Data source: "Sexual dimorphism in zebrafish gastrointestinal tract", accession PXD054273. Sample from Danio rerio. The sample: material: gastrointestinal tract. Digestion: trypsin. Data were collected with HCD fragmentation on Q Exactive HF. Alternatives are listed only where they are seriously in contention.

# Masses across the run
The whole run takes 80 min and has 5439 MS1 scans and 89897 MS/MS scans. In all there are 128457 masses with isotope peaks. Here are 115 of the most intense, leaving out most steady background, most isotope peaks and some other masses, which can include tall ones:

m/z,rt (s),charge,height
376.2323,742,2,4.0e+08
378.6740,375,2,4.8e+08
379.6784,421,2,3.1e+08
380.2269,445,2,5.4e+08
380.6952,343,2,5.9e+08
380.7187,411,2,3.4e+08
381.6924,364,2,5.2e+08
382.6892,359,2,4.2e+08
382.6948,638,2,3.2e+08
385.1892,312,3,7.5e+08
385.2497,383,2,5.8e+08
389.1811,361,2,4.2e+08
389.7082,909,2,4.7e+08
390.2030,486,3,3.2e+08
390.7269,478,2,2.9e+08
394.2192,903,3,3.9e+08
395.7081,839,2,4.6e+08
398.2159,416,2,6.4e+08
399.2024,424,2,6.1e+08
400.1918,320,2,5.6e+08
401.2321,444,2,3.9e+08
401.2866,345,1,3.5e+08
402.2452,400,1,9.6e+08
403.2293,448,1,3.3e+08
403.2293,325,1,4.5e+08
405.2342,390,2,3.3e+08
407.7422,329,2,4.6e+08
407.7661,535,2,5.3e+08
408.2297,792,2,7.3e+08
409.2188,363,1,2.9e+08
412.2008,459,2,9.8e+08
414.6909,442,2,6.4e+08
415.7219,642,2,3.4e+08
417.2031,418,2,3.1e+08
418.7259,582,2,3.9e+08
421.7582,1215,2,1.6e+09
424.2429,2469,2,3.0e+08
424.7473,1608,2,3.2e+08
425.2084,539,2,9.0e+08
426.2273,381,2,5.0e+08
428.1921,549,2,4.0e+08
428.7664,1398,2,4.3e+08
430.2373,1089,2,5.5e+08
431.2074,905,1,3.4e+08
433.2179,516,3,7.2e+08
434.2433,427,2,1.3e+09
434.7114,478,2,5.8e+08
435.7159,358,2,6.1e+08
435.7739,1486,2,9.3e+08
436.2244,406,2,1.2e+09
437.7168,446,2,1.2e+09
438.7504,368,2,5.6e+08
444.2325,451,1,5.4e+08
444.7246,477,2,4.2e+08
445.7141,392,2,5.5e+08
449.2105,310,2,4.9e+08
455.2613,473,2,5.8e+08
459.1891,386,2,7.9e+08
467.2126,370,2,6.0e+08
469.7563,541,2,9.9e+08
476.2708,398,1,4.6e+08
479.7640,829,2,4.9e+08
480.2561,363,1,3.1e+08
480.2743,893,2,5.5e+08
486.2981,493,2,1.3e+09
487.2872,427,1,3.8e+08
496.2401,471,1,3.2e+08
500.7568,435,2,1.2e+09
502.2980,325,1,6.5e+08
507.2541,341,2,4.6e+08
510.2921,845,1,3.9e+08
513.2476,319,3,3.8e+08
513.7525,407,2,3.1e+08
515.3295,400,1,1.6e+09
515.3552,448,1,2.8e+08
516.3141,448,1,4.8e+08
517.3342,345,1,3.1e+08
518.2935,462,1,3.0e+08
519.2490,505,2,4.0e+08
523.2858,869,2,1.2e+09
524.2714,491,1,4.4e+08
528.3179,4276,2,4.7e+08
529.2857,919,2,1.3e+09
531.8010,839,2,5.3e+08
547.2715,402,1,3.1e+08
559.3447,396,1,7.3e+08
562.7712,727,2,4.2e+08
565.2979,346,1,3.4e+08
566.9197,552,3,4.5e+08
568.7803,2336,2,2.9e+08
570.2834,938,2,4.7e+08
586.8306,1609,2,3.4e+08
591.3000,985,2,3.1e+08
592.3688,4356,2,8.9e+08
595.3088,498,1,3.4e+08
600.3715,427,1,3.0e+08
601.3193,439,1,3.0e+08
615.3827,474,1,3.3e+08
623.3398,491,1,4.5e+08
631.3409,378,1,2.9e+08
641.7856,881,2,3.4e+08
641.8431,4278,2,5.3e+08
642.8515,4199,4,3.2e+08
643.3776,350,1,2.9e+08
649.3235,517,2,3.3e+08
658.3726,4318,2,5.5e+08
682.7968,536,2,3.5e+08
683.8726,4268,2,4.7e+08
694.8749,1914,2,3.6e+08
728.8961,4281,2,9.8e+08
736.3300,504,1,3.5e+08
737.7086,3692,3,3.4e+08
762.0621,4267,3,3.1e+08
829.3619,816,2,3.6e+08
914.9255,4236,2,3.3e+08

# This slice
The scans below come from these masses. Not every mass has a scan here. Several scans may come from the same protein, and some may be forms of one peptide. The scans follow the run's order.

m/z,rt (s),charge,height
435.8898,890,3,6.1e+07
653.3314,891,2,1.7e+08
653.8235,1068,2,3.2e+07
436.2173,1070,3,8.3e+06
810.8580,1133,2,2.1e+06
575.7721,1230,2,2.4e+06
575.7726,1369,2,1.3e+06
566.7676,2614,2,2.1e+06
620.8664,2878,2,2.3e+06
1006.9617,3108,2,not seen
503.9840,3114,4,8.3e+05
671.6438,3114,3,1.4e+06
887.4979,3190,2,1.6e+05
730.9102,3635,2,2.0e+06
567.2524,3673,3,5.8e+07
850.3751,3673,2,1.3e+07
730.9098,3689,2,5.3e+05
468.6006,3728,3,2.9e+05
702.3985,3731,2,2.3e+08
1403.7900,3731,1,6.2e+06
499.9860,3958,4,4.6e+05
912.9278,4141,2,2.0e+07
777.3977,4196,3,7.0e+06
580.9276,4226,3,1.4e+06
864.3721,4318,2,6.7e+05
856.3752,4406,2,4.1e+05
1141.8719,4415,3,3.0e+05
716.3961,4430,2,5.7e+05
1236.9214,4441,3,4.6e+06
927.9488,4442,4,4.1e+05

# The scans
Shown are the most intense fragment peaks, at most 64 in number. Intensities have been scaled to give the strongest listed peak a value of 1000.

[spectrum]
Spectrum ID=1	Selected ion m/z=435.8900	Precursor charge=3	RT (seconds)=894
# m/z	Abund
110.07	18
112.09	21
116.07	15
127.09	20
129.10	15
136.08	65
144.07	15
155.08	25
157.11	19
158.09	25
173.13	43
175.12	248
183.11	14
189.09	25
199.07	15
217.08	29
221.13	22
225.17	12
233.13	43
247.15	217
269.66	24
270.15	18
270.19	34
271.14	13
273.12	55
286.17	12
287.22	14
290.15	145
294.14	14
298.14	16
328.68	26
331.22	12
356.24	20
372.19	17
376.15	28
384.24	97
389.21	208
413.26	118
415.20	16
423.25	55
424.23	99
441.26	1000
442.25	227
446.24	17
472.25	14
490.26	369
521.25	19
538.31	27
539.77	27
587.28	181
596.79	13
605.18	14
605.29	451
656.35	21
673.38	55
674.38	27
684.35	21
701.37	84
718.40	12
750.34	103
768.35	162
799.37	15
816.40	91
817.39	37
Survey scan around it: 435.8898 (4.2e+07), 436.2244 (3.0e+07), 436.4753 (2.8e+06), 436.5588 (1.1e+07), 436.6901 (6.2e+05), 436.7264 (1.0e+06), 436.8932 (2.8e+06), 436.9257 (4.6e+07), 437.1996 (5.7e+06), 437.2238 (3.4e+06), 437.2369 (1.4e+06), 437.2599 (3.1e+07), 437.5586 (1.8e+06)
Interpretation: RLNGPYDTVDR 99%
Ion assignments: imm R-NH3 at 112.09; b2-NH3²⁺ at 127.09; imm Y at 136.08; GP internal at 155.08; y1-H2O at 157.11; y1-NH3 at 158.09; y1 at 175.12; DT-CO internal at 189.09; DT-H2O internal at 199.07; DT internal at 217.08; b4²⁺ at 221.13; b5²⁺ at 269.66; b2 at 270.19; y2-NH3 at 273.12; y2 at 290.15; y5-H2O²⁺ at 294.14; a3 at 356.24; y3-NH3 at 372.19; PYD internal at 376.15; b3 at 384.24; y3 at 389.21; a4 at 413.26; b4-H2O at 423.25; b4-NH3 at 424.23; b4 at 441.26; y4-H2O at 472.25; y4 at 490.26; b5 at 538.31; y5-H2O at 587.28; y5 at 605.29; a6 at 673.38; b6-NH3 at 684.35; b6 at 701.37; y6-H2O at 750.34; y6 at 768.35; b7-NH3 at 799.37; b7 at 816.40

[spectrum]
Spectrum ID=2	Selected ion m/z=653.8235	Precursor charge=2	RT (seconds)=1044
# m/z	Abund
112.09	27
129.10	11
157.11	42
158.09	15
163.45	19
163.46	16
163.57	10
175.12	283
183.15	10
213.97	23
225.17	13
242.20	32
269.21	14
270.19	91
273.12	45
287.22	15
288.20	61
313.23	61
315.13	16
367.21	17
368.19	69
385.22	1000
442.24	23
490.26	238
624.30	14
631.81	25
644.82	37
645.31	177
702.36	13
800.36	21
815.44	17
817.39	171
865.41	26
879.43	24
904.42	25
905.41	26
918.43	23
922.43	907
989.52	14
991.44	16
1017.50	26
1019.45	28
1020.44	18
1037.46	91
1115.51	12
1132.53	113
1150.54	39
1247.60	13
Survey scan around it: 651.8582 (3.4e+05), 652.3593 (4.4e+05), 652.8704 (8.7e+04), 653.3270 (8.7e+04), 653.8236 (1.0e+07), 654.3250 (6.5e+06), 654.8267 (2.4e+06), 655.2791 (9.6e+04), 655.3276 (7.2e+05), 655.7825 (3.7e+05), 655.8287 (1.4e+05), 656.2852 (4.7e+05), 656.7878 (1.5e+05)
Compared with scan 1, this peptide measures about 0.98 Da heavier. Recurring here: that scan's b2, y1 and y4. Moved by the same mass: that scan's b3 to 385.22, b4 to 442.24, b6 to 702.36, b7 to 817.39.
Interpretation: RLN(+0.98)GPYDTVDR 99%
Ion assignments: imm R-NH3 at 112.09; y1-H2O at 157.11; y1-NH3 at 158.09; y1 at 175.12; a2 at 242.20; b2 at 270.19; y2-NH3 at 273.12; b3-H2O at 367.21; b3-NH3 at 368.19; b3 at 385.22; b4 at 442.24; y4 at 490.26; parent-H2O²⁺ at 644.82; parent-NH3²⁺ at 645.31; b6 at 702.36; b7-NH3 at 800.36; b7 at 817.39; y7 at 865.41; y8-H2O at 904.42; y8-NH3 at 905.41; b8 at 918.43; y8 at 922.43; b9 at 1017.50; y9-H2O at 1019.45; y9-NH3 at 1020.44; y9 at 1037.46; b10-NH3 at 1115.51; b10 at 1132.53; y10 at 1150.54

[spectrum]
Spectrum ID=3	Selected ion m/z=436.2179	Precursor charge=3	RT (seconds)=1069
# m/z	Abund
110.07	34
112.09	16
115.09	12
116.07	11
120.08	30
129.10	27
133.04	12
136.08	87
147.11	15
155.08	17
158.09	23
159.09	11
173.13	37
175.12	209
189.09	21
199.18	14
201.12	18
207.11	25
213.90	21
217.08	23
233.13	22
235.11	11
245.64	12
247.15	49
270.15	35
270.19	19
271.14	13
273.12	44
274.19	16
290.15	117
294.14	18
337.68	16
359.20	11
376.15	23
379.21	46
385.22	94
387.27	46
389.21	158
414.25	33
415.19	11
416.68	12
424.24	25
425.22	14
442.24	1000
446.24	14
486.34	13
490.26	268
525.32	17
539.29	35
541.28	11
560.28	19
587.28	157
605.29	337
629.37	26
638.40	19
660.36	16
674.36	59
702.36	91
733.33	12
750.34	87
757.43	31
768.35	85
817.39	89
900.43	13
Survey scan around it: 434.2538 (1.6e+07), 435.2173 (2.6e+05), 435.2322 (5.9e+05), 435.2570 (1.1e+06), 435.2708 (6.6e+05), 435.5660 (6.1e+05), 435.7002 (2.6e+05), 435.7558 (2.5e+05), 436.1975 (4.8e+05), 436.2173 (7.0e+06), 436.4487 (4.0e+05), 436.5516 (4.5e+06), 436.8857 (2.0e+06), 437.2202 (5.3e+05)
Same neutral mass as scan 2, in a different charge state and at about the same time. Shared peaks include that scan's b2, b3, b4, b6, b7, y1 and y4.
Interpretation: RLN(+0.98)GPYDTVDR 98%
Ion assignments: imm R-NH3 at 112.09; imm Y at 136.08; GP internal at 155.08; y1-NH3 at 158.09; TV-CO internal at 173.13; y1 at 175.12; DT-CO internal at 189.09; TV internal at 201.12; DT internal at 217.08; y4²⁺ at 245.64; b5²⁺ at 270.15; b2 at 270.19; y2-NH3 at 273.12; y2 at 290.15; y5-H2O²⁺ at 294.14; PYD internal at 376.15; b3 at 385.22; y3 at 389.21; a4 at 414.25; b4-NH3 at 425.22; b4 at 442.24; y4 at 490.26; b5 at 539.29; y5-H2O at 587.28; y5 at 605.29; a6 at 674.36; b6 at 702.36; y6-H2O at 750.34; y6 at 768.35; b7 at 817.39; b8-H2O at 900.43

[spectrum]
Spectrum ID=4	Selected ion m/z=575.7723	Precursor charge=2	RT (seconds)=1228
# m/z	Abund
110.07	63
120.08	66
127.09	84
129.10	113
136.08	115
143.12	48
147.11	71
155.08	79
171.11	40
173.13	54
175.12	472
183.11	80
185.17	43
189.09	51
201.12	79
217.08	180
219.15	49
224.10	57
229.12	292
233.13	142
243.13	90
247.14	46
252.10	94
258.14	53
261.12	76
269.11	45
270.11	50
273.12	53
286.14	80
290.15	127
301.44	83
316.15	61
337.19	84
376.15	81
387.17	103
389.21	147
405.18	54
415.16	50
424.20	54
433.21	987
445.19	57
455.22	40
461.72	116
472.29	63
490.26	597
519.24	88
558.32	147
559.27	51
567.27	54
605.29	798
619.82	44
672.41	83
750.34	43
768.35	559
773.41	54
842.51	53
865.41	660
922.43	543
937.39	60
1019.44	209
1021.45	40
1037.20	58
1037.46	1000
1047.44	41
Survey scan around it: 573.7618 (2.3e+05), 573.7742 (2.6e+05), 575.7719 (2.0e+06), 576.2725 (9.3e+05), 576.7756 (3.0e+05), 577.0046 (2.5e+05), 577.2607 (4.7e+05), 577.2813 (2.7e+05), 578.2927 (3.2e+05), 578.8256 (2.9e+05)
Compared with scan 3, the neutral mass is about 156.10 Da lighter. The peaks in common include that scan's y1, y2, y3, y4, y5 and y6. Shifted by that mass: that scan's b3 to 229.12 (b2 here), b4 to 286.14 (b3 here).
Interpretation: LN(+0.98)GPYDTVDR 99%
Ion assignments: GP-CO internal at 127.09; imm Y at 136.08; GP internal at 155.08; y1 at 175.12; DT-CO internal at 189.09; a2 at 201.12; DT internal at 217.08; b2 at 229.12; PY-CO internal at 233.13; a3 at 258.14; PY internal at 261.12; b3-NH3 at 269.11; N(+0.98)GP internal at 270.11; y2-NH3 at 273.12; b3 at 286.14; y2 at 290.15; DTV internal at 316.15; PYD internal at 376.15; y3 at 389.21; y7-H2O²⁺ at 424.20; y7²⁺ at 433.21; y8²⁺ at 461.72; y4 at 490.26; y9²⁺ at 519.24; y5 at 605.29; y6-H2O at 750.34; y6 at 768.35; y7 at 865.41; y8 at 922.43; y9-H2O at 1019.44; y9 at 1037.46

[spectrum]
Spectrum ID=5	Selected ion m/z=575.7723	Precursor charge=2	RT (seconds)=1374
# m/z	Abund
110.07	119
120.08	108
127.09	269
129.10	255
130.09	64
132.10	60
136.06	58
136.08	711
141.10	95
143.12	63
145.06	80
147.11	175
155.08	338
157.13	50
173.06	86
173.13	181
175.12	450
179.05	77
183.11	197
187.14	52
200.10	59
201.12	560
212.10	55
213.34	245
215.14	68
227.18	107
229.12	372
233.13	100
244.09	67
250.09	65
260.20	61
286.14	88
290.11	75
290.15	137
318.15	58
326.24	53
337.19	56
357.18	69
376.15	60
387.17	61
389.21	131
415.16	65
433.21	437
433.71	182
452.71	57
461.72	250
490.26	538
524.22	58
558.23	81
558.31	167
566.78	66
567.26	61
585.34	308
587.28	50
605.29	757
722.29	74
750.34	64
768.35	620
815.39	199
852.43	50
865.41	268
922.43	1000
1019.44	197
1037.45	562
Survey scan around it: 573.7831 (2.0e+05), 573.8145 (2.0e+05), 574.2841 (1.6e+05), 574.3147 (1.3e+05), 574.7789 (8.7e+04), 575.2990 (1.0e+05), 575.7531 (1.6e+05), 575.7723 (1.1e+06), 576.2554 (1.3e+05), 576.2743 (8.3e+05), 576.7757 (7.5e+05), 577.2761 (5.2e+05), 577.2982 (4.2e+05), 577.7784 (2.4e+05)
Same precursor as scan 4, but 2 min later. Recurring here: that scan's y4, y5, y6, y7, y7²⁺, y8, y8²⁺ and y9.
Interpretation: LN(+0.98)GPYDTVDR 99%
Ion assignments: GP-CO internal at 127.09; imm Y at 136.08; N(+0.98)G-CO internal at 145.06; GP internal at 155.08; N(+0.98)G internal at 173.06; y1 at 175.12; a2 at 201.12; b2 at 229.12; b3 at 286.14; y2 at 290.15; GPY internal at 318.15; PYD internal at 376.15; y3 at 389.21; y7²⁺ at 433.21; y8-H2O²⁺ at 452.71; y8²⁺ at 461.72; y4 at 490.26; parent-NH3²⁺ at 567.26; y5-H2O at 587.28; y5 at 605.29; y6-H2O at 750.34; y6 at 768.35; y7 at 865.41; y8 at 922.43; y9-H2O at 1019.44; y9 at 1037.45

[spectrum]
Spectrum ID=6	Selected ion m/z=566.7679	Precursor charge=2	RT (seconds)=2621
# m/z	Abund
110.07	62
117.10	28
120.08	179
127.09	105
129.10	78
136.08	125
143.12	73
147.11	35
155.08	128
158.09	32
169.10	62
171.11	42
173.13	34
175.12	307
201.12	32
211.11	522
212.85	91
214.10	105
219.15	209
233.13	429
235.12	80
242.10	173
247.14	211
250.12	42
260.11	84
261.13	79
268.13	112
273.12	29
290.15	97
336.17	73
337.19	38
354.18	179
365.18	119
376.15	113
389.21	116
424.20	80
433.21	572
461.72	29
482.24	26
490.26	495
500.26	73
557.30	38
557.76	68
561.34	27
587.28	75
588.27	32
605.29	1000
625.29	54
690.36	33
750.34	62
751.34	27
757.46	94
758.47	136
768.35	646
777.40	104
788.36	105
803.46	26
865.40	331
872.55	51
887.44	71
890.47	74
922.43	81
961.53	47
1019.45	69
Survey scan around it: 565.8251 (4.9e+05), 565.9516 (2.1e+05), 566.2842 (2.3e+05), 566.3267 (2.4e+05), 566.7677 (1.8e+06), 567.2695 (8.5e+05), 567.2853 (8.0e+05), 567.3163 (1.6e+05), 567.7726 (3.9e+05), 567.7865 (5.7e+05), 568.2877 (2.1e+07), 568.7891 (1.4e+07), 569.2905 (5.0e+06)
Compared with scan 4, the neutral mass is about 18.01 Da lighter. Shared peaks include scan 4's y3, y4, y5, y6, y7, y7²⁺, y8 and y8²⁺. Shifted by that mass: that scan's b2 to 211.11, b3 to 268.13, y9 to 1019.45.
Interpretation: LN(-17.03)GPYDTVDR 75%
Ion assignments: GP-CO internal at 127.09; imm Y at 136.08; GP internal at 155.08; y1-NH3 at 158.09; TV-CO internal at 173.13; y1 at 175.12; TV internal at 201.12; b2 at 211.11; b3-H2O at 250.12; b3 at 268.13; y2-NH3 at 273.12; y2 at 290.15; a4 at 337.19; b4 at 365.18; PYD internal at 376.15; y3 at 389.21; y7-H2O²⁺ at 424.20; y7²⁺ at 433.21; y8²⁺ at 461.72; y4 at 490.26; parent-H2O²⁺ at 557.76; y5-H2O at 587.28; y5-NH3 at 588.27; y5 at 605.29; y6-H2O at 750.34; y6 at 768.35; y7 at 865.40; y8 at 922.43; y9 at 1019.45

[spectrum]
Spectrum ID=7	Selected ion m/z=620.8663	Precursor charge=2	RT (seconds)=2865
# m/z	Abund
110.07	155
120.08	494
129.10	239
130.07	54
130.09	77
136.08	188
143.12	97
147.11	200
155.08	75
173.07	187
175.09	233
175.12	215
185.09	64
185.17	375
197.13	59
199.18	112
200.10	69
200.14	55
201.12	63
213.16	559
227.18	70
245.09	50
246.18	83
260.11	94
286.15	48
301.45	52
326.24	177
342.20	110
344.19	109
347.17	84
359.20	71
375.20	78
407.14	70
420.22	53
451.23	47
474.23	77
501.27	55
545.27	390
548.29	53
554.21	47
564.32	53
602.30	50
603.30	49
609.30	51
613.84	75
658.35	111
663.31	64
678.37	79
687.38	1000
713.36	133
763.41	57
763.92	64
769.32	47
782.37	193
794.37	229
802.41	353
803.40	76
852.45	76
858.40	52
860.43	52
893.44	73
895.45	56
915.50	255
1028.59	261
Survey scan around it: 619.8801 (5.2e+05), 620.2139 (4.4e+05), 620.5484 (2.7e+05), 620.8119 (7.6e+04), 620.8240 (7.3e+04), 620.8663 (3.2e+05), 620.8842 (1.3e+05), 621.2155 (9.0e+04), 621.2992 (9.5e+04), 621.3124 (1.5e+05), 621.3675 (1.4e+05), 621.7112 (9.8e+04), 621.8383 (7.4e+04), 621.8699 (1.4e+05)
Interpretation: IVILDPAVSTGR 99%
Ion assignments: y1 at 175.12; a2 at 185.17; b2 at 213.16; b3 at 326.24; ILD internal at 342.20; y7²⁺ at 344.19; y4 at 420.22; y5-H2O at 501.27; y11²⁺ at 564.32; y7 at 687.38; y8 at 802.41; y9 at 915.50; y10 at 1028.59

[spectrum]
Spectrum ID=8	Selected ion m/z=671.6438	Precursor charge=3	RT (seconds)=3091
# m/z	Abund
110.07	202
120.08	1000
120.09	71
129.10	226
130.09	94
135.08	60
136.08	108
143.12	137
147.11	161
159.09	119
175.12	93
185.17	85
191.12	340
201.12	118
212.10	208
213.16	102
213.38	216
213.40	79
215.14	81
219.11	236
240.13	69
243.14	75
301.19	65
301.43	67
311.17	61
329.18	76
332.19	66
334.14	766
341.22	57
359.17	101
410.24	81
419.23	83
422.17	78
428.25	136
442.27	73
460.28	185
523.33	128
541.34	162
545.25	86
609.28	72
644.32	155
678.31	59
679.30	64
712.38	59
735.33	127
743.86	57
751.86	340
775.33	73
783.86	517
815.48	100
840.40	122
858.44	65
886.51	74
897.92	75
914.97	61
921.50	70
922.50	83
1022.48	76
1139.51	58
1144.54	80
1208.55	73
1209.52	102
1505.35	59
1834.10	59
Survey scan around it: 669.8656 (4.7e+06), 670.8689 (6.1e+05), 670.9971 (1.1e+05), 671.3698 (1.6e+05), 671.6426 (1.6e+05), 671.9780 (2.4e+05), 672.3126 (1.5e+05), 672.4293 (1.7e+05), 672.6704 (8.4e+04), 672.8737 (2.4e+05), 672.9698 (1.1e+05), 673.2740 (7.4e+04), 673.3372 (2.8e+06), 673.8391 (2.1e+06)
Interpretation: FADLPNFADYM(+15.99)HDKGQK 99%
Ion assignments: imm H at 110.07; imm F at 120.08; y1-H2O at 129.10; y1-NH3 at 130.09; imm Y at 136.08; y1 at 147.11; a2 at 191.12; PN internal at 212.10; b2 at 219.11; y3 at 332.19; b3 at 334.14; PNF internal at 359.17; y4 at 460.28; y11²⁺ at 678.31; y6 at 712.38; y12²⁺ at 735.33; y13-CH4SO²⁺ at 751.86; y13-NH3²⁺ at 775.33; y13²⁺ at 783.86; y14²⁺ at 840.40; y15²⁺ at 897.92; y8 at 1022.48; y10-CH4SO at 1144.54; y10 at 1208.55

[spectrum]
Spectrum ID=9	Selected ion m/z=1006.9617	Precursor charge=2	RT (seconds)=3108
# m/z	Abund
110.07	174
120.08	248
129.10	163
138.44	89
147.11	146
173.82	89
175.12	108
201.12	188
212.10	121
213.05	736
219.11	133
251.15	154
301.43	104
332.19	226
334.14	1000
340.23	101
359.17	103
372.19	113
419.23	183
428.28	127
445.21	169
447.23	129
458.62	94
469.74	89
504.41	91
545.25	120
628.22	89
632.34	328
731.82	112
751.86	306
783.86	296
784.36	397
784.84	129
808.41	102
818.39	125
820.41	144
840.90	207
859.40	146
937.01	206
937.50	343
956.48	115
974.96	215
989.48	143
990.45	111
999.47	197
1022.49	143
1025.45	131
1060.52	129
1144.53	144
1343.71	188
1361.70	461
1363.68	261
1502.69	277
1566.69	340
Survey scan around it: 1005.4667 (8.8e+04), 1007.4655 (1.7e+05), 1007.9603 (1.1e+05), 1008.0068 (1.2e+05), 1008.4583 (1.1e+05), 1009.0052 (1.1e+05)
Same neutral mass as scan 8, at another charge and at about the same time. Recurring here: that scan's b2, b3, y1, y3 and y13²⁺.
Interpretation: FADLPNFADYM(+15.99)HDKGQK 90%
Ion assignments: imm H at 110.07; imm F at 120.08; y1-H2O at 129.10; y1 at 147.11; b2 at 219.11; y3 at 332.19; b3 at 334.14; PNF internal at 359.17; a4 at 419.23; b4 at 447.23; y13-CH4SO²⁺ at 751.86; y13²⁺ at 783.86; y13²⁺+i at 784.36; y7 at 859.40; y13-CH4SO at 1502.69; y13 at 1566.69

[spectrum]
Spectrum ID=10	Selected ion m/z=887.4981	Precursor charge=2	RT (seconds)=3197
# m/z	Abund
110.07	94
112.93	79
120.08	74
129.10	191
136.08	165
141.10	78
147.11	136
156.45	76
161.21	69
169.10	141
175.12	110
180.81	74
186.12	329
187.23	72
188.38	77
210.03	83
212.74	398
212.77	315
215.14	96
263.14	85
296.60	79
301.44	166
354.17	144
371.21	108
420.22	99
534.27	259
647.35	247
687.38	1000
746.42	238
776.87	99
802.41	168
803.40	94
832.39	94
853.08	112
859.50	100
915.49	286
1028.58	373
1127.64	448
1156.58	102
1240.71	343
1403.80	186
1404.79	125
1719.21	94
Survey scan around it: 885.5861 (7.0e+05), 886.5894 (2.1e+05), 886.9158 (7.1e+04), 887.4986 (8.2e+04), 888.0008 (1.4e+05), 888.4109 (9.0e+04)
Interpretation: (+57.02)-GQKYIVILDPAVSTGR 50%; else GQK(+57.02)YIVILDPAVSTGR 25%
Localization is not certain.
Ion assignments, taking the likeliest candidate: imm Y at 136.08; PA-CO internal at 141.10; PA internal at 169.10; y1 at 175.12; b3-NH3 at 354.17; b3 at 371.21; y4 at 420.22; b4 at 534.27; b5 at 647.35; y7 at 687.38; b6 at 746.42; y8 at 802.41; b7 at 859.50; y9 at 915.49; y10 at 1028.58; y11 at 1127.64; y12 at 1240.71; y13 at 1403.80

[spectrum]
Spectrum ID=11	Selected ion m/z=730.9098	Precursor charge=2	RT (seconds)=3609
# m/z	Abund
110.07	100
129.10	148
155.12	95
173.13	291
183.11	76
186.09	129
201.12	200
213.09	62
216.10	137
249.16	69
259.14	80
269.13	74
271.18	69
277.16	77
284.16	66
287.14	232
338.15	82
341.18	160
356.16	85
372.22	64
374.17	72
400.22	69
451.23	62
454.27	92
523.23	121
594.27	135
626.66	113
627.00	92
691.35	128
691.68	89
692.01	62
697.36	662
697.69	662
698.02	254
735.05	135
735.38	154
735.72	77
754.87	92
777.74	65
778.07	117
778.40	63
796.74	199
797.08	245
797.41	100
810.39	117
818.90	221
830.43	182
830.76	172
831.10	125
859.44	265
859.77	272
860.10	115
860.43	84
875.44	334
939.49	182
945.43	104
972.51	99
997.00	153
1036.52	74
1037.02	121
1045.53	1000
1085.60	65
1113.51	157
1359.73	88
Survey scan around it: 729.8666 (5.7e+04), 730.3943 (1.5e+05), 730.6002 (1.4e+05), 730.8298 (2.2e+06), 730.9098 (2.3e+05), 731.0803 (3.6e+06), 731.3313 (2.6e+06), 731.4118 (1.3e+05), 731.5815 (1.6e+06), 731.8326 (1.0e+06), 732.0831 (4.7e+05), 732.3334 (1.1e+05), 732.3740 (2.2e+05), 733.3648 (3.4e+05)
Interpretation: YIVILD(+57.02)PAVSTGR 35%
Ion assignments: a2 at 249.16; b2-H2O at 259.14; b2 at 277.16; y8 at 859.44; y9 at 972.51; y10 at 1085.60

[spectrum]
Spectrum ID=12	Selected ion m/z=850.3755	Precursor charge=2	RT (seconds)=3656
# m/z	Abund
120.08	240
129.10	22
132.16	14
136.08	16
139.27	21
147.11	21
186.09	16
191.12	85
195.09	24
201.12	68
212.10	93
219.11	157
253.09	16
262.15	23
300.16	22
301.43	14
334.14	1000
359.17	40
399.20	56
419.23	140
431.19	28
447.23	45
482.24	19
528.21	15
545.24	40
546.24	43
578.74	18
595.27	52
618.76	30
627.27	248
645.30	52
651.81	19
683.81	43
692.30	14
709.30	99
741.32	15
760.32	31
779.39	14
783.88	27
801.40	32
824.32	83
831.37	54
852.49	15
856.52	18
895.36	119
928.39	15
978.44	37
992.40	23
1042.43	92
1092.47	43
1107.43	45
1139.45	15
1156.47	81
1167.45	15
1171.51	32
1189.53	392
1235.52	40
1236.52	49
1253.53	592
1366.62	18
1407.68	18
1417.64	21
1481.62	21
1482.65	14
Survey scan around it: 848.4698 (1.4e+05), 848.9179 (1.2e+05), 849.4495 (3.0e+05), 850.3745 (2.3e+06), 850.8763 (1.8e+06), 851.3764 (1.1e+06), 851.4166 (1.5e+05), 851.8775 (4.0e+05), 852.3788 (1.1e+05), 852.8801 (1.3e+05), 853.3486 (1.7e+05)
Compared with scan 9, this peptide measures about 313.17 Da lighter. Recurring here: that scan's b2, b3, b4 and y1. Moved by the same mass, divided by the ion's charge: scan 9's y7 to 546.24 (y4 here), y13 to 1253.53 (y10 here), y13²⁺ to 627.27 (y10²⁺ here).
Interpretation: FADLPNFADYM(+15.99)HDK 99%
Ion assignments: imm F at 120.08; y1-H2O at 129.10; imm Y at 136.08; y1 at 147.11; a2 at 191.12; PN internal at 212.10; b2 at 219.11; HD internal at 253.09; ADL internal at 300.16; b3 at 334.14; PNF internal at 359.17; y3 at 399.20; a4 at 419.23; b4 at 447.23; y4-CH4SO at 482.24; PNFAD internal at 545.24; y4 at 546.24; y9²⁺ at 578.74; y10-CH4SO²⁺ at 595.27; y10-NH3²⁺ at 618.76; y10²⁺ at 627.27; y5-CH4SO at 645.30; y11-CH4SO²⁺ at 651.81; y11²⁺ at 683.81; y5 at 709.30; y12²⁺ at 741.32; y6-CH4SO at 760.32; y6 at 824.32; y7-CH4SO at 831.37; y7 at 895.36; y8-CH4SO at 978.44; y8 at 1042.43; y9-CH4SO at 1092.47; y9-NH3 at 1139.45; y9 at 1156.47; y10-CH4SO at 1189.53; y10-H2O at 1235.52; y10-H2O+i at 1236.52; y10 at 1253.53; y11 at 1366.62; y12-CH4SO at 1417.64

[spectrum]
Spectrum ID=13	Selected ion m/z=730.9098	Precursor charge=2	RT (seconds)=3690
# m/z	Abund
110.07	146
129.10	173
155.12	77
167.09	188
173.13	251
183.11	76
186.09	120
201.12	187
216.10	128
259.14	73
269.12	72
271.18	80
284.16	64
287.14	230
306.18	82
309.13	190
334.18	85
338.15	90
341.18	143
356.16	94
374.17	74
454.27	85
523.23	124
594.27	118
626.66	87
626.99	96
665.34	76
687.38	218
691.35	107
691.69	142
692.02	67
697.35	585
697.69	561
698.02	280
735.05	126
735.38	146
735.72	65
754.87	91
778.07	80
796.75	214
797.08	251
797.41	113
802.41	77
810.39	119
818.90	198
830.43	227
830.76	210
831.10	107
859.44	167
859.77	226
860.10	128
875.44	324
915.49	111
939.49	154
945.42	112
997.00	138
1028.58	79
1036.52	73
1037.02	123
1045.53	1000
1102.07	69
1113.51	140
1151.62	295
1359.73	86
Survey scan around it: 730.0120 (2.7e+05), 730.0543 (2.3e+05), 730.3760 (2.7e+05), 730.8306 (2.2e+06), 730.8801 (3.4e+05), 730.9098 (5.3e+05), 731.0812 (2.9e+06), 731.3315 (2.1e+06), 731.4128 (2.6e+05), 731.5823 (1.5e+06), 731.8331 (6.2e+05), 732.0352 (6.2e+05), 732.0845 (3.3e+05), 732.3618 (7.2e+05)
Interpretation: (+57.02)-YIVILDPAVSTGR 40%
Ion assignments: a2 at 306.18; b2 at 334.18; y7 at 687.38; y8 at 802.41; y9 at 915.49; y10 at 1028.58

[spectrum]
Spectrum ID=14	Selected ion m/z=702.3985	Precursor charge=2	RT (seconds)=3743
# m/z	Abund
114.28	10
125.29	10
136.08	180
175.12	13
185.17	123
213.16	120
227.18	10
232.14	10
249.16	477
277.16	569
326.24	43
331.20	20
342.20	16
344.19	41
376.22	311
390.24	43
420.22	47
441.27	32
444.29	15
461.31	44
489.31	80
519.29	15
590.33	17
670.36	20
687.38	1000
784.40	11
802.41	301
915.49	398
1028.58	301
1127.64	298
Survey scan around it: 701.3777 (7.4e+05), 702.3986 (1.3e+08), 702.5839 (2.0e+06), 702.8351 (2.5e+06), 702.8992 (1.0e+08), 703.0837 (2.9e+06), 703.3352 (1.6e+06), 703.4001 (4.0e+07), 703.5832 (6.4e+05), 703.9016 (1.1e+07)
Against scan 7, this peptide measures about 163.06 Da heavier. Recurring here: scan 7's y1, y4, y7, y7²⁺, y8, y9 and y10. Shifted by that mass: scan 7's b2 to 376.22 (b3 here), b3 to 489.31 (b4 here).
Interpretation: YIVILDPAVSTGR 99%
Ion assignments: imm Y at 136.08; y1 at 175.12; IV-CO internal at 185.17; IV internal at 213.16; IL internal at 227.18; y2 at 232.14; a2 at 249.16; b2 at 277.16; IVI internal at 326.24; ILD internal at 342.20; y7²⁺ at 344.19; b3 at 376.22; y4 at 420.22; VILD internal at 441.27; a4 at 461.31; b4 at 489.31; y5 at 519.29; y6 at 590.33; y7-NH3 at 670.36; y7 at 687.38; y8-H2O at 784.40; y8 at 802.41; y9 at 915.49; y10 at 1028.58; y11 at 1127.64

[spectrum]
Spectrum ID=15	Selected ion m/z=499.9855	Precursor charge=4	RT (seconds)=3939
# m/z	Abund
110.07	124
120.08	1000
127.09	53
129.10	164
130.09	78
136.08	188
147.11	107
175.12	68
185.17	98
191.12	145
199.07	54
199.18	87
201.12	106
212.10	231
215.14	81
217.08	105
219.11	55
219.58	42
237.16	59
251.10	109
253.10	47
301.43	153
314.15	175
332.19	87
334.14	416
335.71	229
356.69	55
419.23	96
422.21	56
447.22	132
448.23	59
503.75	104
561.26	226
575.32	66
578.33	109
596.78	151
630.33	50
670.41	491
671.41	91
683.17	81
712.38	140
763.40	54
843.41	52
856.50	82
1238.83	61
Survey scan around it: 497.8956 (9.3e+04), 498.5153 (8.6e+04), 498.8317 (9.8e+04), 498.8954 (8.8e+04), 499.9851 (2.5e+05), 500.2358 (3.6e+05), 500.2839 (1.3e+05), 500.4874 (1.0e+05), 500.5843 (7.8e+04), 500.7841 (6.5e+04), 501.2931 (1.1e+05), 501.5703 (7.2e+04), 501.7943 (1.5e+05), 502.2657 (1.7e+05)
Against scan 9, the neutral mass is about 16.00 Da lighter. Shared peaks include that scan's b2, b3, b4, y1 and y3. Moved by the same mass: that scan's y7 to 843.41.
Interpretation: FADLPNFADYMHDKGQK 99%
Ion assignments: imm H at 110.07; imm F at 120.08; y1-H2O at 129.10; y1-NH3 at 130.09; imm Y at 136.08; y1 at 147.11; a2 at 191.12; PN internal at 212.10; b2 at 219.11; HD internal at 253.10; y3 at 332.19; b3 at 334.14; y6²⁺ at 356.69; a4 at 419.23; y7²⁺ at 422.21; b4 at 447.22; y8²⁺ at 503.75; y9²⁺ at 561.26; y5 at 575.32; y10²⁺ at 596.78; y6 at 712.38; y7 at 843.41

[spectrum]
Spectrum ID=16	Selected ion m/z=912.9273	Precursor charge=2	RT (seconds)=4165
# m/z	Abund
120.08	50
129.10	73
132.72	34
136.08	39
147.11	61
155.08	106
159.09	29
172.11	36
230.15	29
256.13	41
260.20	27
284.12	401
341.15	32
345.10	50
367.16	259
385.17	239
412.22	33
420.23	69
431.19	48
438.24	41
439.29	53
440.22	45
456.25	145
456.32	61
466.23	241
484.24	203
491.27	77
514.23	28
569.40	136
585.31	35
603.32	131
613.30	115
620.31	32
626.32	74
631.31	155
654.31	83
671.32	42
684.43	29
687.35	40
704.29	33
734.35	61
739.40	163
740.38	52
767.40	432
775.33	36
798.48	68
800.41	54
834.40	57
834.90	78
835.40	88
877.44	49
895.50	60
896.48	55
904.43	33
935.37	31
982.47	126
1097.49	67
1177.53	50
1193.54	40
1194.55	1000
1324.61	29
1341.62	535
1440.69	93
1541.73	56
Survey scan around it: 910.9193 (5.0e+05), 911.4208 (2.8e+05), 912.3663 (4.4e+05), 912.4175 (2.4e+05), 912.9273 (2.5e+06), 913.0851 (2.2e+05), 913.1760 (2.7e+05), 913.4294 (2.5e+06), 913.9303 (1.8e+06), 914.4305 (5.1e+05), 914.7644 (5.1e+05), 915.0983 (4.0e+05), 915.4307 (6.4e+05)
Interpretation: PGETVFPDFTNEAC(+57.02)IK 99%
Ion assignments: imm F at 120.08; y1-H2O at 129.10; y1 at 147.11; b2 at 155.08; a3 at 256.13; y2 at 260.20; b3 at 284.12; b4-H2O at 367.16; b4 at 385.17; y3 at 420.23; a5 at 456.25; b5-H2O at 466.23; b5 at 484.24; y4 at 491.27; a6 at 603.32; b6-H2O at 613.30; y5 at 620.31; b6 at 631.31; y11²⁺ at 671.32; PDFTNE internal at 704.29; y6 at 734.35; y7 at 835.40; y8 at 982.47; y9 at 1097.49; y10-NH3 at 1177.53; y10 at 1194.55; y11 at 1341.62; y12 at 1440.69; y13 at 1541.73

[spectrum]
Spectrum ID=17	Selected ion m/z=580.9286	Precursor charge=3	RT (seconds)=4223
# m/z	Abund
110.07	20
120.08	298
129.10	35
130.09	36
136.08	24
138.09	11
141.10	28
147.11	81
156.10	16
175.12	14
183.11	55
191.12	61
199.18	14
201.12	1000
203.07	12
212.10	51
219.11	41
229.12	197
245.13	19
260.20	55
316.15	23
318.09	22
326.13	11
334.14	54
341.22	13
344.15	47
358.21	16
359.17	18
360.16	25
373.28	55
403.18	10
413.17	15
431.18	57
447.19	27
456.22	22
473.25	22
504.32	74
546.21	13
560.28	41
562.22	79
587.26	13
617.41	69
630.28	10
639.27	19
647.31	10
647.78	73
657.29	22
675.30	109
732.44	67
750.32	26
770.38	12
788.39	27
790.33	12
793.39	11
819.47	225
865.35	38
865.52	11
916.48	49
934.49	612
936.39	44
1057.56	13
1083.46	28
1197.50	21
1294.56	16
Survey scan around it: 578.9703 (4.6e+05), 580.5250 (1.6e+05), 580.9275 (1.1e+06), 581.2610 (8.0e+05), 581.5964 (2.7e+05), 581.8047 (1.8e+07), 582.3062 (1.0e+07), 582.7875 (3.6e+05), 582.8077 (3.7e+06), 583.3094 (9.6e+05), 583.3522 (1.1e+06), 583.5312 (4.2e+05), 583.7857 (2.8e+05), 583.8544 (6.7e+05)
Against scan 12, the neutral mass is about 41.03 Da heavier. Recurring here: scan 12's b2, b3 and y1. Shifted by that mass: scan 12's y4 to 587.26, y5 to 750.32, y6 to 865.35, y7 to 936.39, y8 to 1083.46.
Interpretation: FADLPNFADYMH(+57.02)DK 50%; else FADLPNFADYMHD(+57.02)K 20%
Localization is not certain.
Ion assignments, taking the likeliest candidate: imm H at 110.07; imm F at 120.08; y1-H2O at 129.10; y1-NH3 at 130.09; imm Y at 136.08; y1 at 147.11; a2 at 191.12; b2 at 219.11; b3 at 334.14; PNF internal at 359.17; y3 at 456.22; y4 at 587.26; y10-NH3²⁺ at 639.27; y10²⁺ at 647.78; y5 at 750.32; y6 at 865.35; y7 at 936.39; y8 at 1083.46; y9 at 1197.50; y10 at 1294.56

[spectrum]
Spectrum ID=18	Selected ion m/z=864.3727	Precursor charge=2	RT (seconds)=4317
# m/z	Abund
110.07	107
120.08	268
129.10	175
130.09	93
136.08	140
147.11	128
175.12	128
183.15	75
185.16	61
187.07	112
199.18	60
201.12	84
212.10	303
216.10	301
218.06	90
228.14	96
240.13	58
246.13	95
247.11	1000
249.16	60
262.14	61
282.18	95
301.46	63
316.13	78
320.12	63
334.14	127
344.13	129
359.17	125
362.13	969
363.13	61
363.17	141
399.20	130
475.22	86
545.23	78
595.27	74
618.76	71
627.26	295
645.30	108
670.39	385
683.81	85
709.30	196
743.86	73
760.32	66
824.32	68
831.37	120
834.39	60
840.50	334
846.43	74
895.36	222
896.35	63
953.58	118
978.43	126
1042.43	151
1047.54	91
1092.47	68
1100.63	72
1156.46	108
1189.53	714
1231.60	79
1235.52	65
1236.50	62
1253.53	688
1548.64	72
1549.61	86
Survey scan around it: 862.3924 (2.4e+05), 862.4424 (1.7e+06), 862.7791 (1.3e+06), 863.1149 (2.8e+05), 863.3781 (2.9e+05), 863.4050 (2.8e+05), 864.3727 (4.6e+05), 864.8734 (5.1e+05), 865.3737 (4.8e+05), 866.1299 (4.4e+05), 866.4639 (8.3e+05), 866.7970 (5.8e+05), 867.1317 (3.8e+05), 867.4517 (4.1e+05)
Against scan 12, this peptide measures about 27.99 Da heavier. The peaks in common include that scan's y5, y6, y7, y8, y9, y10, y10²⁺ and y11²⁺. Shifted by that mass: scan 12's b2 to 247.11, b3 to 362.13, b4 to 475.22.
Interpretation: (+27.99)-FADLPNFADYM(+15.99)HDK 80%
Ion assignments: imm H at 110.07; imm F at 120.08; y1-H2O at 129.10; y1-NH3 at 130.09; imm Y at 136.08; y1 at 147.11; AD internal at 187.07; PN internal at 212.10; b2 at 247.11; y2 at 262.14; a3 at 334.14; b3-H2O at 344.13; PNF internal at 359.17; b3 at 362.13; y3 at 399.20; b4 at 475.22; y10-CH4SO²⁺ at 595.27; y10²⁺ at 627.26; y5-CH4SO at 645.30; y11²⁺ at 683.81; y5 at 709.30; y6-CH4SO at 760.32; y6 at 824.32; y7-CH4SO at 831.37; y7 at 895.36; y8-CH4SO at 978.43; y8 at 1042.43; y9-CH4SO at 1092.47; y9 at 1156.46; y10-CH4SO at 1189.53; y10-H2O at 1235.52; y10-NH3 at 1236.50; y10 at 1253.53

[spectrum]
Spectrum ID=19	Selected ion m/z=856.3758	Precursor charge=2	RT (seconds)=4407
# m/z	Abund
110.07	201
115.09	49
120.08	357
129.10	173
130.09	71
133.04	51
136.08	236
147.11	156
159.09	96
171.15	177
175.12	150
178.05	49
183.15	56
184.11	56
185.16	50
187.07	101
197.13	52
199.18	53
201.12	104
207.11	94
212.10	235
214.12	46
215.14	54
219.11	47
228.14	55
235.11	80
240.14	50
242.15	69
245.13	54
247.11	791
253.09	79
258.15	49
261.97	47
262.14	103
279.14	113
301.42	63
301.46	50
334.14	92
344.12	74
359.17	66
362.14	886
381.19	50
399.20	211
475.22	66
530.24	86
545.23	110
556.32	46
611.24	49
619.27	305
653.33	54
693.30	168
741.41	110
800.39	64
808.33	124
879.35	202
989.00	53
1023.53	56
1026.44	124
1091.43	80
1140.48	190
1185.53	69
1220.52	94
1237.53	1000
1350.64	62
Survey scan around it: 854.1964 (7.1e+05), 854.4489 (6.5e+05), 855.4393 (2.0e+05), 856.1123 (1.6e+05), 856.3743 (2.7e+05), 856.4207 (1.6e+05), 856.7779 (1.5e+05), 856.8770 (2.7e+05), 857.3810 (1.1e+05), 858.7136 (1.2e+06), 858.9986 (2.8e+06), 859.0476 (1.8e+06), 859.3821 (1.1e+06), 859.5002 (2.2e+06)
Interpretation: (+27.99)-FADLPNFADYMHDK 80%
Ion assignments: imm H at 110.07; imm F at 120.08; y1-H2O at 129.10; y1-NH3 at 130.09; imm Y at 136.08; y1 at 147.11; PN-CO internal at 184.11; AD internal at 187.07; PN internal at 212.10; a2 at 219.11; b2 at 247.11; HD internal at 253.09; y2 at 262.14; a3 at 334.14; b3-H2O at 344.12; PNF internal at 359.17; b3 at 362.14; y3-H2O at 381.19; y3 at 399.20; b4 at 475.22; y4 at 530.24; y10²⁺ at 619.27; y5 at 693.30; y6 at 808.33; y8 at 1026.44; y9 at 1140.48; y10-NH3 at 1220.52; y10 at 1237.53

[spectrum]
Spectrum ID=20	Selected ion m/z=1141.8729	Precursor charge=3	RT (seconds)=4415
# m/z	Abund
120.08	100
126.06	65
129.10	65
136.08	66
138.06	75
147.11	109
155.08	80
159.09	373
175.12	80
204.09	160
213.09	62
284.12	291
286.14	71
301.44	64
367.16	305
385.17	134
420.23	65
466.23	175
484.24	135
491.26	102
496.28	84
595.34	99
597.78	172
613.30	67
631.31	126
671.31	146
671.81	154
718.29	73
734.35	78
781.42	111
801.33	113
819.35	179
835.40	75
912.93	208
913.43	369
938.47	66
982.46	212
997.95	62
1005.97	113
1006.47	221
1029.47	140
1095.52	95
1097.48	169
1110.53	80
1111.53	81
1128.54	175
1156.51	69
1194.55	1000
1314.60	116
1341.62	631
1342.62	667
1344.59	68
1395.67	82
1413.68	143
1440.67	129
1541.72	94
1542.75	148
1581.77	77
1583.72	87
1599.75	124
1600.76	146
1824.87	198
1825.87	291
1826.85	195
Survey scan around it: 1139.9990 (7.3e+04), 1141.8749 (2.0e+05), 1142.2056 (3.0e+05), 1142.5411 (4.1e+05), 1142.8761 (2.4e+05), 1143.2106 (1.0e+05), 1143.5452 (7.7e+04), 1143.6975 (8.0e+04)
Against scan 16, the neutral mass is about 1598.76 Da heavier. Recurring here: that scan's y7, y8, y9, y10, y11, y11²⁺, y12 and y13.
Interpretation: VTESDGETPLVGEVWPGETVFPDFTNEAC(+57.02)IK 99%
Ion assignments: imm F at 120.08; y1-H2O at 129.10; y1 at 147.11; PG internal at 155.08; imm W at 159.09; PD internal at 213.09; PGE internal at 284.12; VGE internal at 286.14; GETP internal at 385.17; y3 at 420.23; PGETV internal at 484.24; y4 at 491.26; PLVGE internal at 496.28; PLVGEV internal at 595.34; y10²⁺ at 597.78; PGETVF internal at 631.31; y11²⁺ at 671.31; y11²⁺+i at 671.81; b7 at 718.29; y6 at 734.35; b8-H2O at 801.33; b8 at 819.35; y7 at 835.40; y16²⁺ at 912.93; y16²⁺+i at 913.43; y8 at 982.46; y17²⁺ at 1005.97; y17²⁺+i at 1006.47; b10 at 1029.47; y9 at 1097.48; b11-H2O at 1110.53; b11 at 1128.54; y10 at 1194.55; b13 at 1314.60; y11 at 1341.62; y11+i at 1342.62; b14-H2O at 1395.67; b14 at 1413.68; y12 at 1440.67; y13 at 1541.72; b15 at 1599.75; b15+i at 1600.76; y16 at 1824.87; y16+i at 1825.87

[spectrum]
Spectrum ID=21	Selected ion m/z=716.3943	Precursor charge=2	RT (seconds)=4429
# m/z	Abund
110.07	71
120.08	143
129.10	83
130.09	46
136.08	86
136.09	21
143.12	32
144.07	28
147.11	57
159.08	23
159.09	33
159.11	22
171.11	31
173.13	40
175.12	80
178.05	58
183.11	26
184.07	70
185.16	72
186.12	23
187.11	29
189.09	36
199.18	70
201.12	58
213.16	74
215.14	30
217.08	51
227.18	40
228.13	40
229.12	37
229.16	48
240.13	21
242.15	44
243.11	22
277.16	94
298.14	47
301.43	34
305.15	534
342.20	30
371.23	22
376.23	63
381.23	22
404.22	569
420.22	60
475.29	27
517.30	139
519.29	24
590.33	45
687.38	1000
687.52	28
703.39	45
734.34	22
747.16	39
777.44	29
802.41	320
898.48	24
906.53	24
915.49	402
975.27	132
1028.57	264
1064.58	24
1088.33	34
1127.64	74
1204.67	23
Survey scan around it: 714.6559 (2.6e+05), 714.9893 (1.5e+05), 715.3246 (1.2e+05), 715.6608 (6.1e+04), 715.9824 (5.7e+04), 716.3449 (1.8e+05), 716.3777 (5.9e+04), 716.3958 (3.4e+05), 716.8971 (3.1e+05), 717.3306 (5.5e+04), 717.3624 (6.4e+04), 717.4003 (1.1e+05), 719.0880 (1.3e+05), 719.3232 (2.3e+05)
Compared with scan 14, the neutral mass is about 27.99 Da heavier. Recurring here: that scan's y4, y5, y6, y7, y8, y9, y10 and y11. Shifted by that mass: that scan's b2 to 305.15, b3 to 404.22, b4 to 517.30.
Interpretation: (+27.99)-YIVILDPAVSTGR 90%
Ion assignments: imm Y at 136.08; AV-CO internal at 143.12; TG internal at 159.08; VS-CO internal at 159.11; AV internal at 171.11; y1 at 175.12; IV-CO internal at 185.16; VS internal at 187.11; ST internal at 189.09; IL-CO internal at 199.18; LD-CO internal at 201.12; IV internal at 213.16; IL internal at 227.18; LD internal at 229.12; a2 at 277.16; b2 at 305.15; ILD internal at 342.20; a3 at 376.23; b3 at 404.22; y4 at 420.22; b4 at 517.30; y5 at 519.29; y6 at 590.33; y7 at 687.38; y8 at 802.41; y9 at 915.49; y10 at 1028.57; y11 at 1127.64

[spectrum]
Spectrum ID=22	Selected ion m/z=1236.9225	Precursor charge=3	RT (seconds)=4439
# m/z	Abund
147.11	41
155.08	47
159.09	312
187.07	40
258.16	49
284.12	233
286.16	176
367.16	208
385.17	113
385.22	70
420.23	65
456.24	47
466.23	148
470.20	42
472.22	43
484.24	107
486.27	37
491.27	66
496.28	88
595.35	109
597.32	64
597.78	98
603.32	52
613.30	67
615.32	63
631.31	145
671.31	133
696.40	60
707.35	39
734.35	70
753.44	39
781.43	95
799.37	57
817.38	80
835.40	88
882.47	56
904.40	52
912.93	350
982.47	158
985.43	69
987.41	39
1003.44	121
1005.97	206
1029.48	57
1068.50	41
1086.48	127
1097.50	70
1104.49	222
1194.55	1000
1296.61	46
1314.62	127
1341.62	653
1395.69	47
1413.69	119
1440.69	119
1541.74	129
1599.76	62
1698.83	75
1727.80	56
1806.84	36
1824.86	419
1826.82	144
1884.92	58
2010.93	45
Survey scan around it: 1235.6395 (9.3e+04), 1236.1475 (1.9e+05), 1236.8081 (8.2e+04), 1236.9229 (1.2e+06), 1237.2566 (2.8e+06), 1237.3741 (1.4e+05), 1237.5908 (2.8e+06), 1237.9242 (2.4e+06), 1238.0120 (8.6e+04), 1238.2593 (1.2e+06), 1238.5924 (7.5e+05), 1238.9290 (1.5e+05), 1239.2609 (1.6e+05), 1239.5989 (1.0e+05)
Against scan 20, this peptide measures about 285.15 Da heavier. The peaks in common include that scan's y10²⁺, y11, y11²⁺, y12, y13, y16, y16²⁺ and y17²⁺. Shifted by that mass: that scan's b7 to 1003.44 (b9 here), b8 to 1104.49 (b10 here), b10 to 1314.62 (b12 here), b11 to 1413.69 (b13 here), b13 to 1599.76 (b15 here).
Interpretation: VWVTESDGETPLVGEVWPGETVFPDFTNEAC(+57.02)IK 99%
Ion assignments: y1 at 147.11; PG internal at 155.08; imm W at 159.09; GE internal at 187.07; a2 at 258.16; PGE internal at 284.12; b2 at 286.16; GETP internal at 385.17; b3 at 385.22; y3 at 420.23; GEVW internal at 472.22; PGETV internal at 484.24; b4 at 486.27; y4 at 491.27; PLVGE internal at 496.28; PLVGEV internal at 595.35; y10²⁺ at 597.78; b5 at 615.32; PGETVF internal at 631.31; y11²⁺ at 671.31; y6 at 734.35; b7-H2O at 799.37; b7 at 817.38; y7 at 835.40; y16²⁺ at 912.93; y8 at 982.47; b9-H2O at 985.43; b9 at 1003.44; y17²⁺ at 1005.97; b10-H2O at 1086.48; y9 at 1097.50; b10 at 1104.49; y10 at 1194.55; b12-H2O at 1296.61; b12 at 1314.62; y11 at 1341.62; b13-H2O at 1395.69; b13 at 1413.69; y12 at 1440.69; y13 at 1541.74; b15 at 1599.76; b16 at 1698.83; y15 at 1727.80; y16-H2O at 1806.84; y16 at 1824.86; b17 at 1884.92; y17 at 2010.93

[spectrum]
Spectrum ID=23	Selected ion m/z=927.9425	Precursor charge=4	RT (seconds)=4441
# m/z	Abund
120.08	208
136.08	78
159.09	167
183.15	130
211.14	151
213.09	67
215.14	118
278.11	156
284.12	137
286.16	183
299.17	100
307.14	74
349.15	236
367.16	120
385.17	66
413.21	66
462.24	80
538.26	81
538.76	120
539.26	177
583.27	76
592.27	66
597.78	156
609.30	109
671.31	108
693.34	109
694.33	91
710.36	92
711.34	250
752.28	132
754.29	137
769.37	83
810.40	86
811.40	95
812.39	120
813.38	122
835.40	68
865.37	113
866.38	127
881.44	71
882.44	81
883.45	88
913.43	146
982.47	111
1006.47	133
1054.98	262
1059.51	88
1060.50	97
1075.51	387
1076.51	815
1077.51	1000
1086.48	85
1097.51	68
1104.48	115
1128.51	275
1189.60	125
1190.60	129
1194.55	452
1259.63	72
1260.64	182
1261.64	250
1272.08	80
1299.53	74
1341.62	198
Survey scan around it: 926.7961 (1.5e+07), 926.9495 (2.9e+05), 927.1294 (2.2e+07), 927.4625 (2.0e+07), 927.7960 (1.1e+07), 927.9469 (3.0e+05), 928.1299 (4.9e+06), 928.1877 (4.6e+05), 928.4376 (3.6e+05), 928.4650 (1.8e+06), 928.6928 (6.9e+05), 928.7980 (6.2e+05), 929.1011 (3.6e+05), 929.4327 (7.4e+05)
Same neutral mass as scan 22, at another charge and at about the same time. Shared peaks include scan 22's b10, y7, y8, y9, y10, y10²⁺, y11 and y11²⁺.
Interpretation: VWVTESDGETPLVGEVWPGETVFPDFTNEAC(+57.02)IK 60%
Ion assignments: imm F at 120.08; imm W at 159.09; b2 at 286.16; y10²⁺ at 597.78; y11²⁺ at 671.31; y7 at 835.40; y8 at 982.47; b10-H2O at 1086.48; y9 at 1097.51; b10 at 1104.48; y10 at 1194.55; y11 at 1341.62

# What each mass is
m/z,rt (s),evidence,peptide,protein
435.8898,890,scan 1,RLNGPYDTVDR,"Sucrase-isomaltase, intestinal (A0AC58HWA7)"
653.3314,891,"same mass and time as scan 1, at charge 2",RLNGPYDTVDR,"Sucrase-isomaltase, intestinal (A0AC58HWA7)"
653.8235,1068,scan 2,RLN(+0.98)GPYDTVDR,"Sucrase-isomaltase, intestinal (A0AC58HWA7)"
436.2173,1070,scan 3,RLN(+0.98)GPYDTVDR,"Sucrase-isomaltase, intestinal (A0AC58HWA7)"
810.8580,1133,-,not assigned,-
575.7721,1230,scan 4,LN(+0.98)GPYDTVDR,"Sucrase-isomaltase, intestinal (A0AC58HWA7)"
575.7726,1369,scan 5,LN(+0.98)GPYDTVDR,"Sucrase-isomaltase, intestinal (A0AC58HWA7)"
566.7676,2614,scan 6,LN(-17.03)GPYDTVDR (uncertain),"Sucrase-isomaltase, intestinal (A0AC58HWA7), if the peptide is right"
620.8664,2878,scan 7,IVILDPAVSTGR,"Sucrase-isomaltase, intestinal (A0AC58HWA7)"
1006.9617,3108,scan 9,FADLPNFADYM(+15.99)HDKGQK,"Sucrase-isomaltase, intestinal (A0AC58HWA7)"
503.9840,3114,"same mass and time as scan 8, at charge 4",FADLPNFADYM(+15.99)HDKGQK,"Sucrase-isomaltase, intestinal (A0AC58HWA7)"
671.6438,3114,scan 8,FADLPNFADYM(+15.99)HDKGQK,"Sucrase-isomaltase, intestinal (A0AC58HWA7)"
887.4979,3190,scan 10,(+57.02)-GQKYIVILDPAVSTGR (only a guess),"Sucrase-isomaltase, intestinal (A0AC58HWA7), if the peptide is right"
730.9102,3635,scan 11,YIVILD(+57.02)PAVSTGR (only a guess),"Sucrase-isomaltase, intestinal (A0AC58HWA7), if the peptide is right"
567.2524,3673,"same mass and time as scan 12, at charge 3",FADLPNFADYM(+15.99)HDK,"Sucrase-isomaltase, intestinal (A0AC58HWA7)"
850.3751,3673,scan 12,FADLPNFADYM(+15.99)HDK,"Sucrase-isomaltase, intestinal (A0AC58HWA7)"
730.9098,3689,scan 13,(+57.02)-YIVILDPAVSTGR (only a guess),"Sucrase-isomaltase, intestinal (A0AC58HWA7), if the peptide is right"
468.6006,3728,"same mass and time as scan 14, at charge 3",YIVILDPAVSTGR,"Sucrase-isomaltase, intestinal (A0AC58HWA7)"
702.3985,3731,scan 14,YIVILDPAVSTGR,"Sucrase-isomaltase, intestinal (A0AC58HWA7)"
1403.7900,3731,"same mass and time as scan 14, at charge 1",YIVILDPAVSTGR,"Sucrase-isomaltase, intestinal (A0AC58HWA7)"
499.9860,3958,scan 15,FADLPNFADYMHDKGQK,"Sucrase-isomaltase, intestinal (A0AC58HWA7)"
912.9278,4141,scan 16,PGETVFPDFTNEAC(+57.02)IK,"Sucrase-isomaltase, intestinal (A0AC58HWA7)"
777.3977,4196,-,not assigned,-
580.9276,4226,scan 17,FADLPNFADYMH(+57.02)DK (uncertain),"Sucrase-isomaltase, intestinal (A0AC58HWA7), if the peptide is right"
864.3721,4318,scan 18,(+27.99)-FADLPNFADYM(+15.99)HDK (uncertain),"Sucrase-isomaltase, intestinal (A0AC58HWA7), if the peptide is right"
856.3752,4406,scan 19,(+27.99)-FADLPNFADYMHDK (uncertain),"Sucrase-isomaltase, intestinal (A0AC58HWA7), if the peptide is right"
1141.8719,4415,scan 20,VTESDGETPLVGEVWPGETVFPDFTNEAC(+57.02)IK,"Sucrase-isomaltase, intestinal (A0AC58HWA7)"
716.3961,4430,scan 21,(+27.99)-YIVILDPAVSTGR,"Sucrase-isomaltase, intestinal (A0AC58HWA7)"
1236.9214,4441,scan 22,VWVTESDGETPLVGEVWPGETVFPDFTNEAC(+57.02)IK,"Sucrase-isomaltase, intestinal (A0AC58HWA7)"
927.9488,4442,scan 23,VWVTESDGETPLVGEVWPGETVFPDFTNEAC(+57.02)IK (uncertain),"Sucrase-isomaltase, intestinal (A0AC58HWA7), if the peptide is right"

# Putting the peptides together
- Scans 1, 2, 3, 4, 5, 7, 8, 9, 12, 14, 15, 16, 20, 21 and 22: 9 peptides of Sucrase-isomaltase, intestinal (si, A0AC58HWA7). These scans cover residues 393-433 and 439-471 of its 1809 residues. Scans 6, 10, 11, 13, 17, 18, 19 and 23 may belong here too.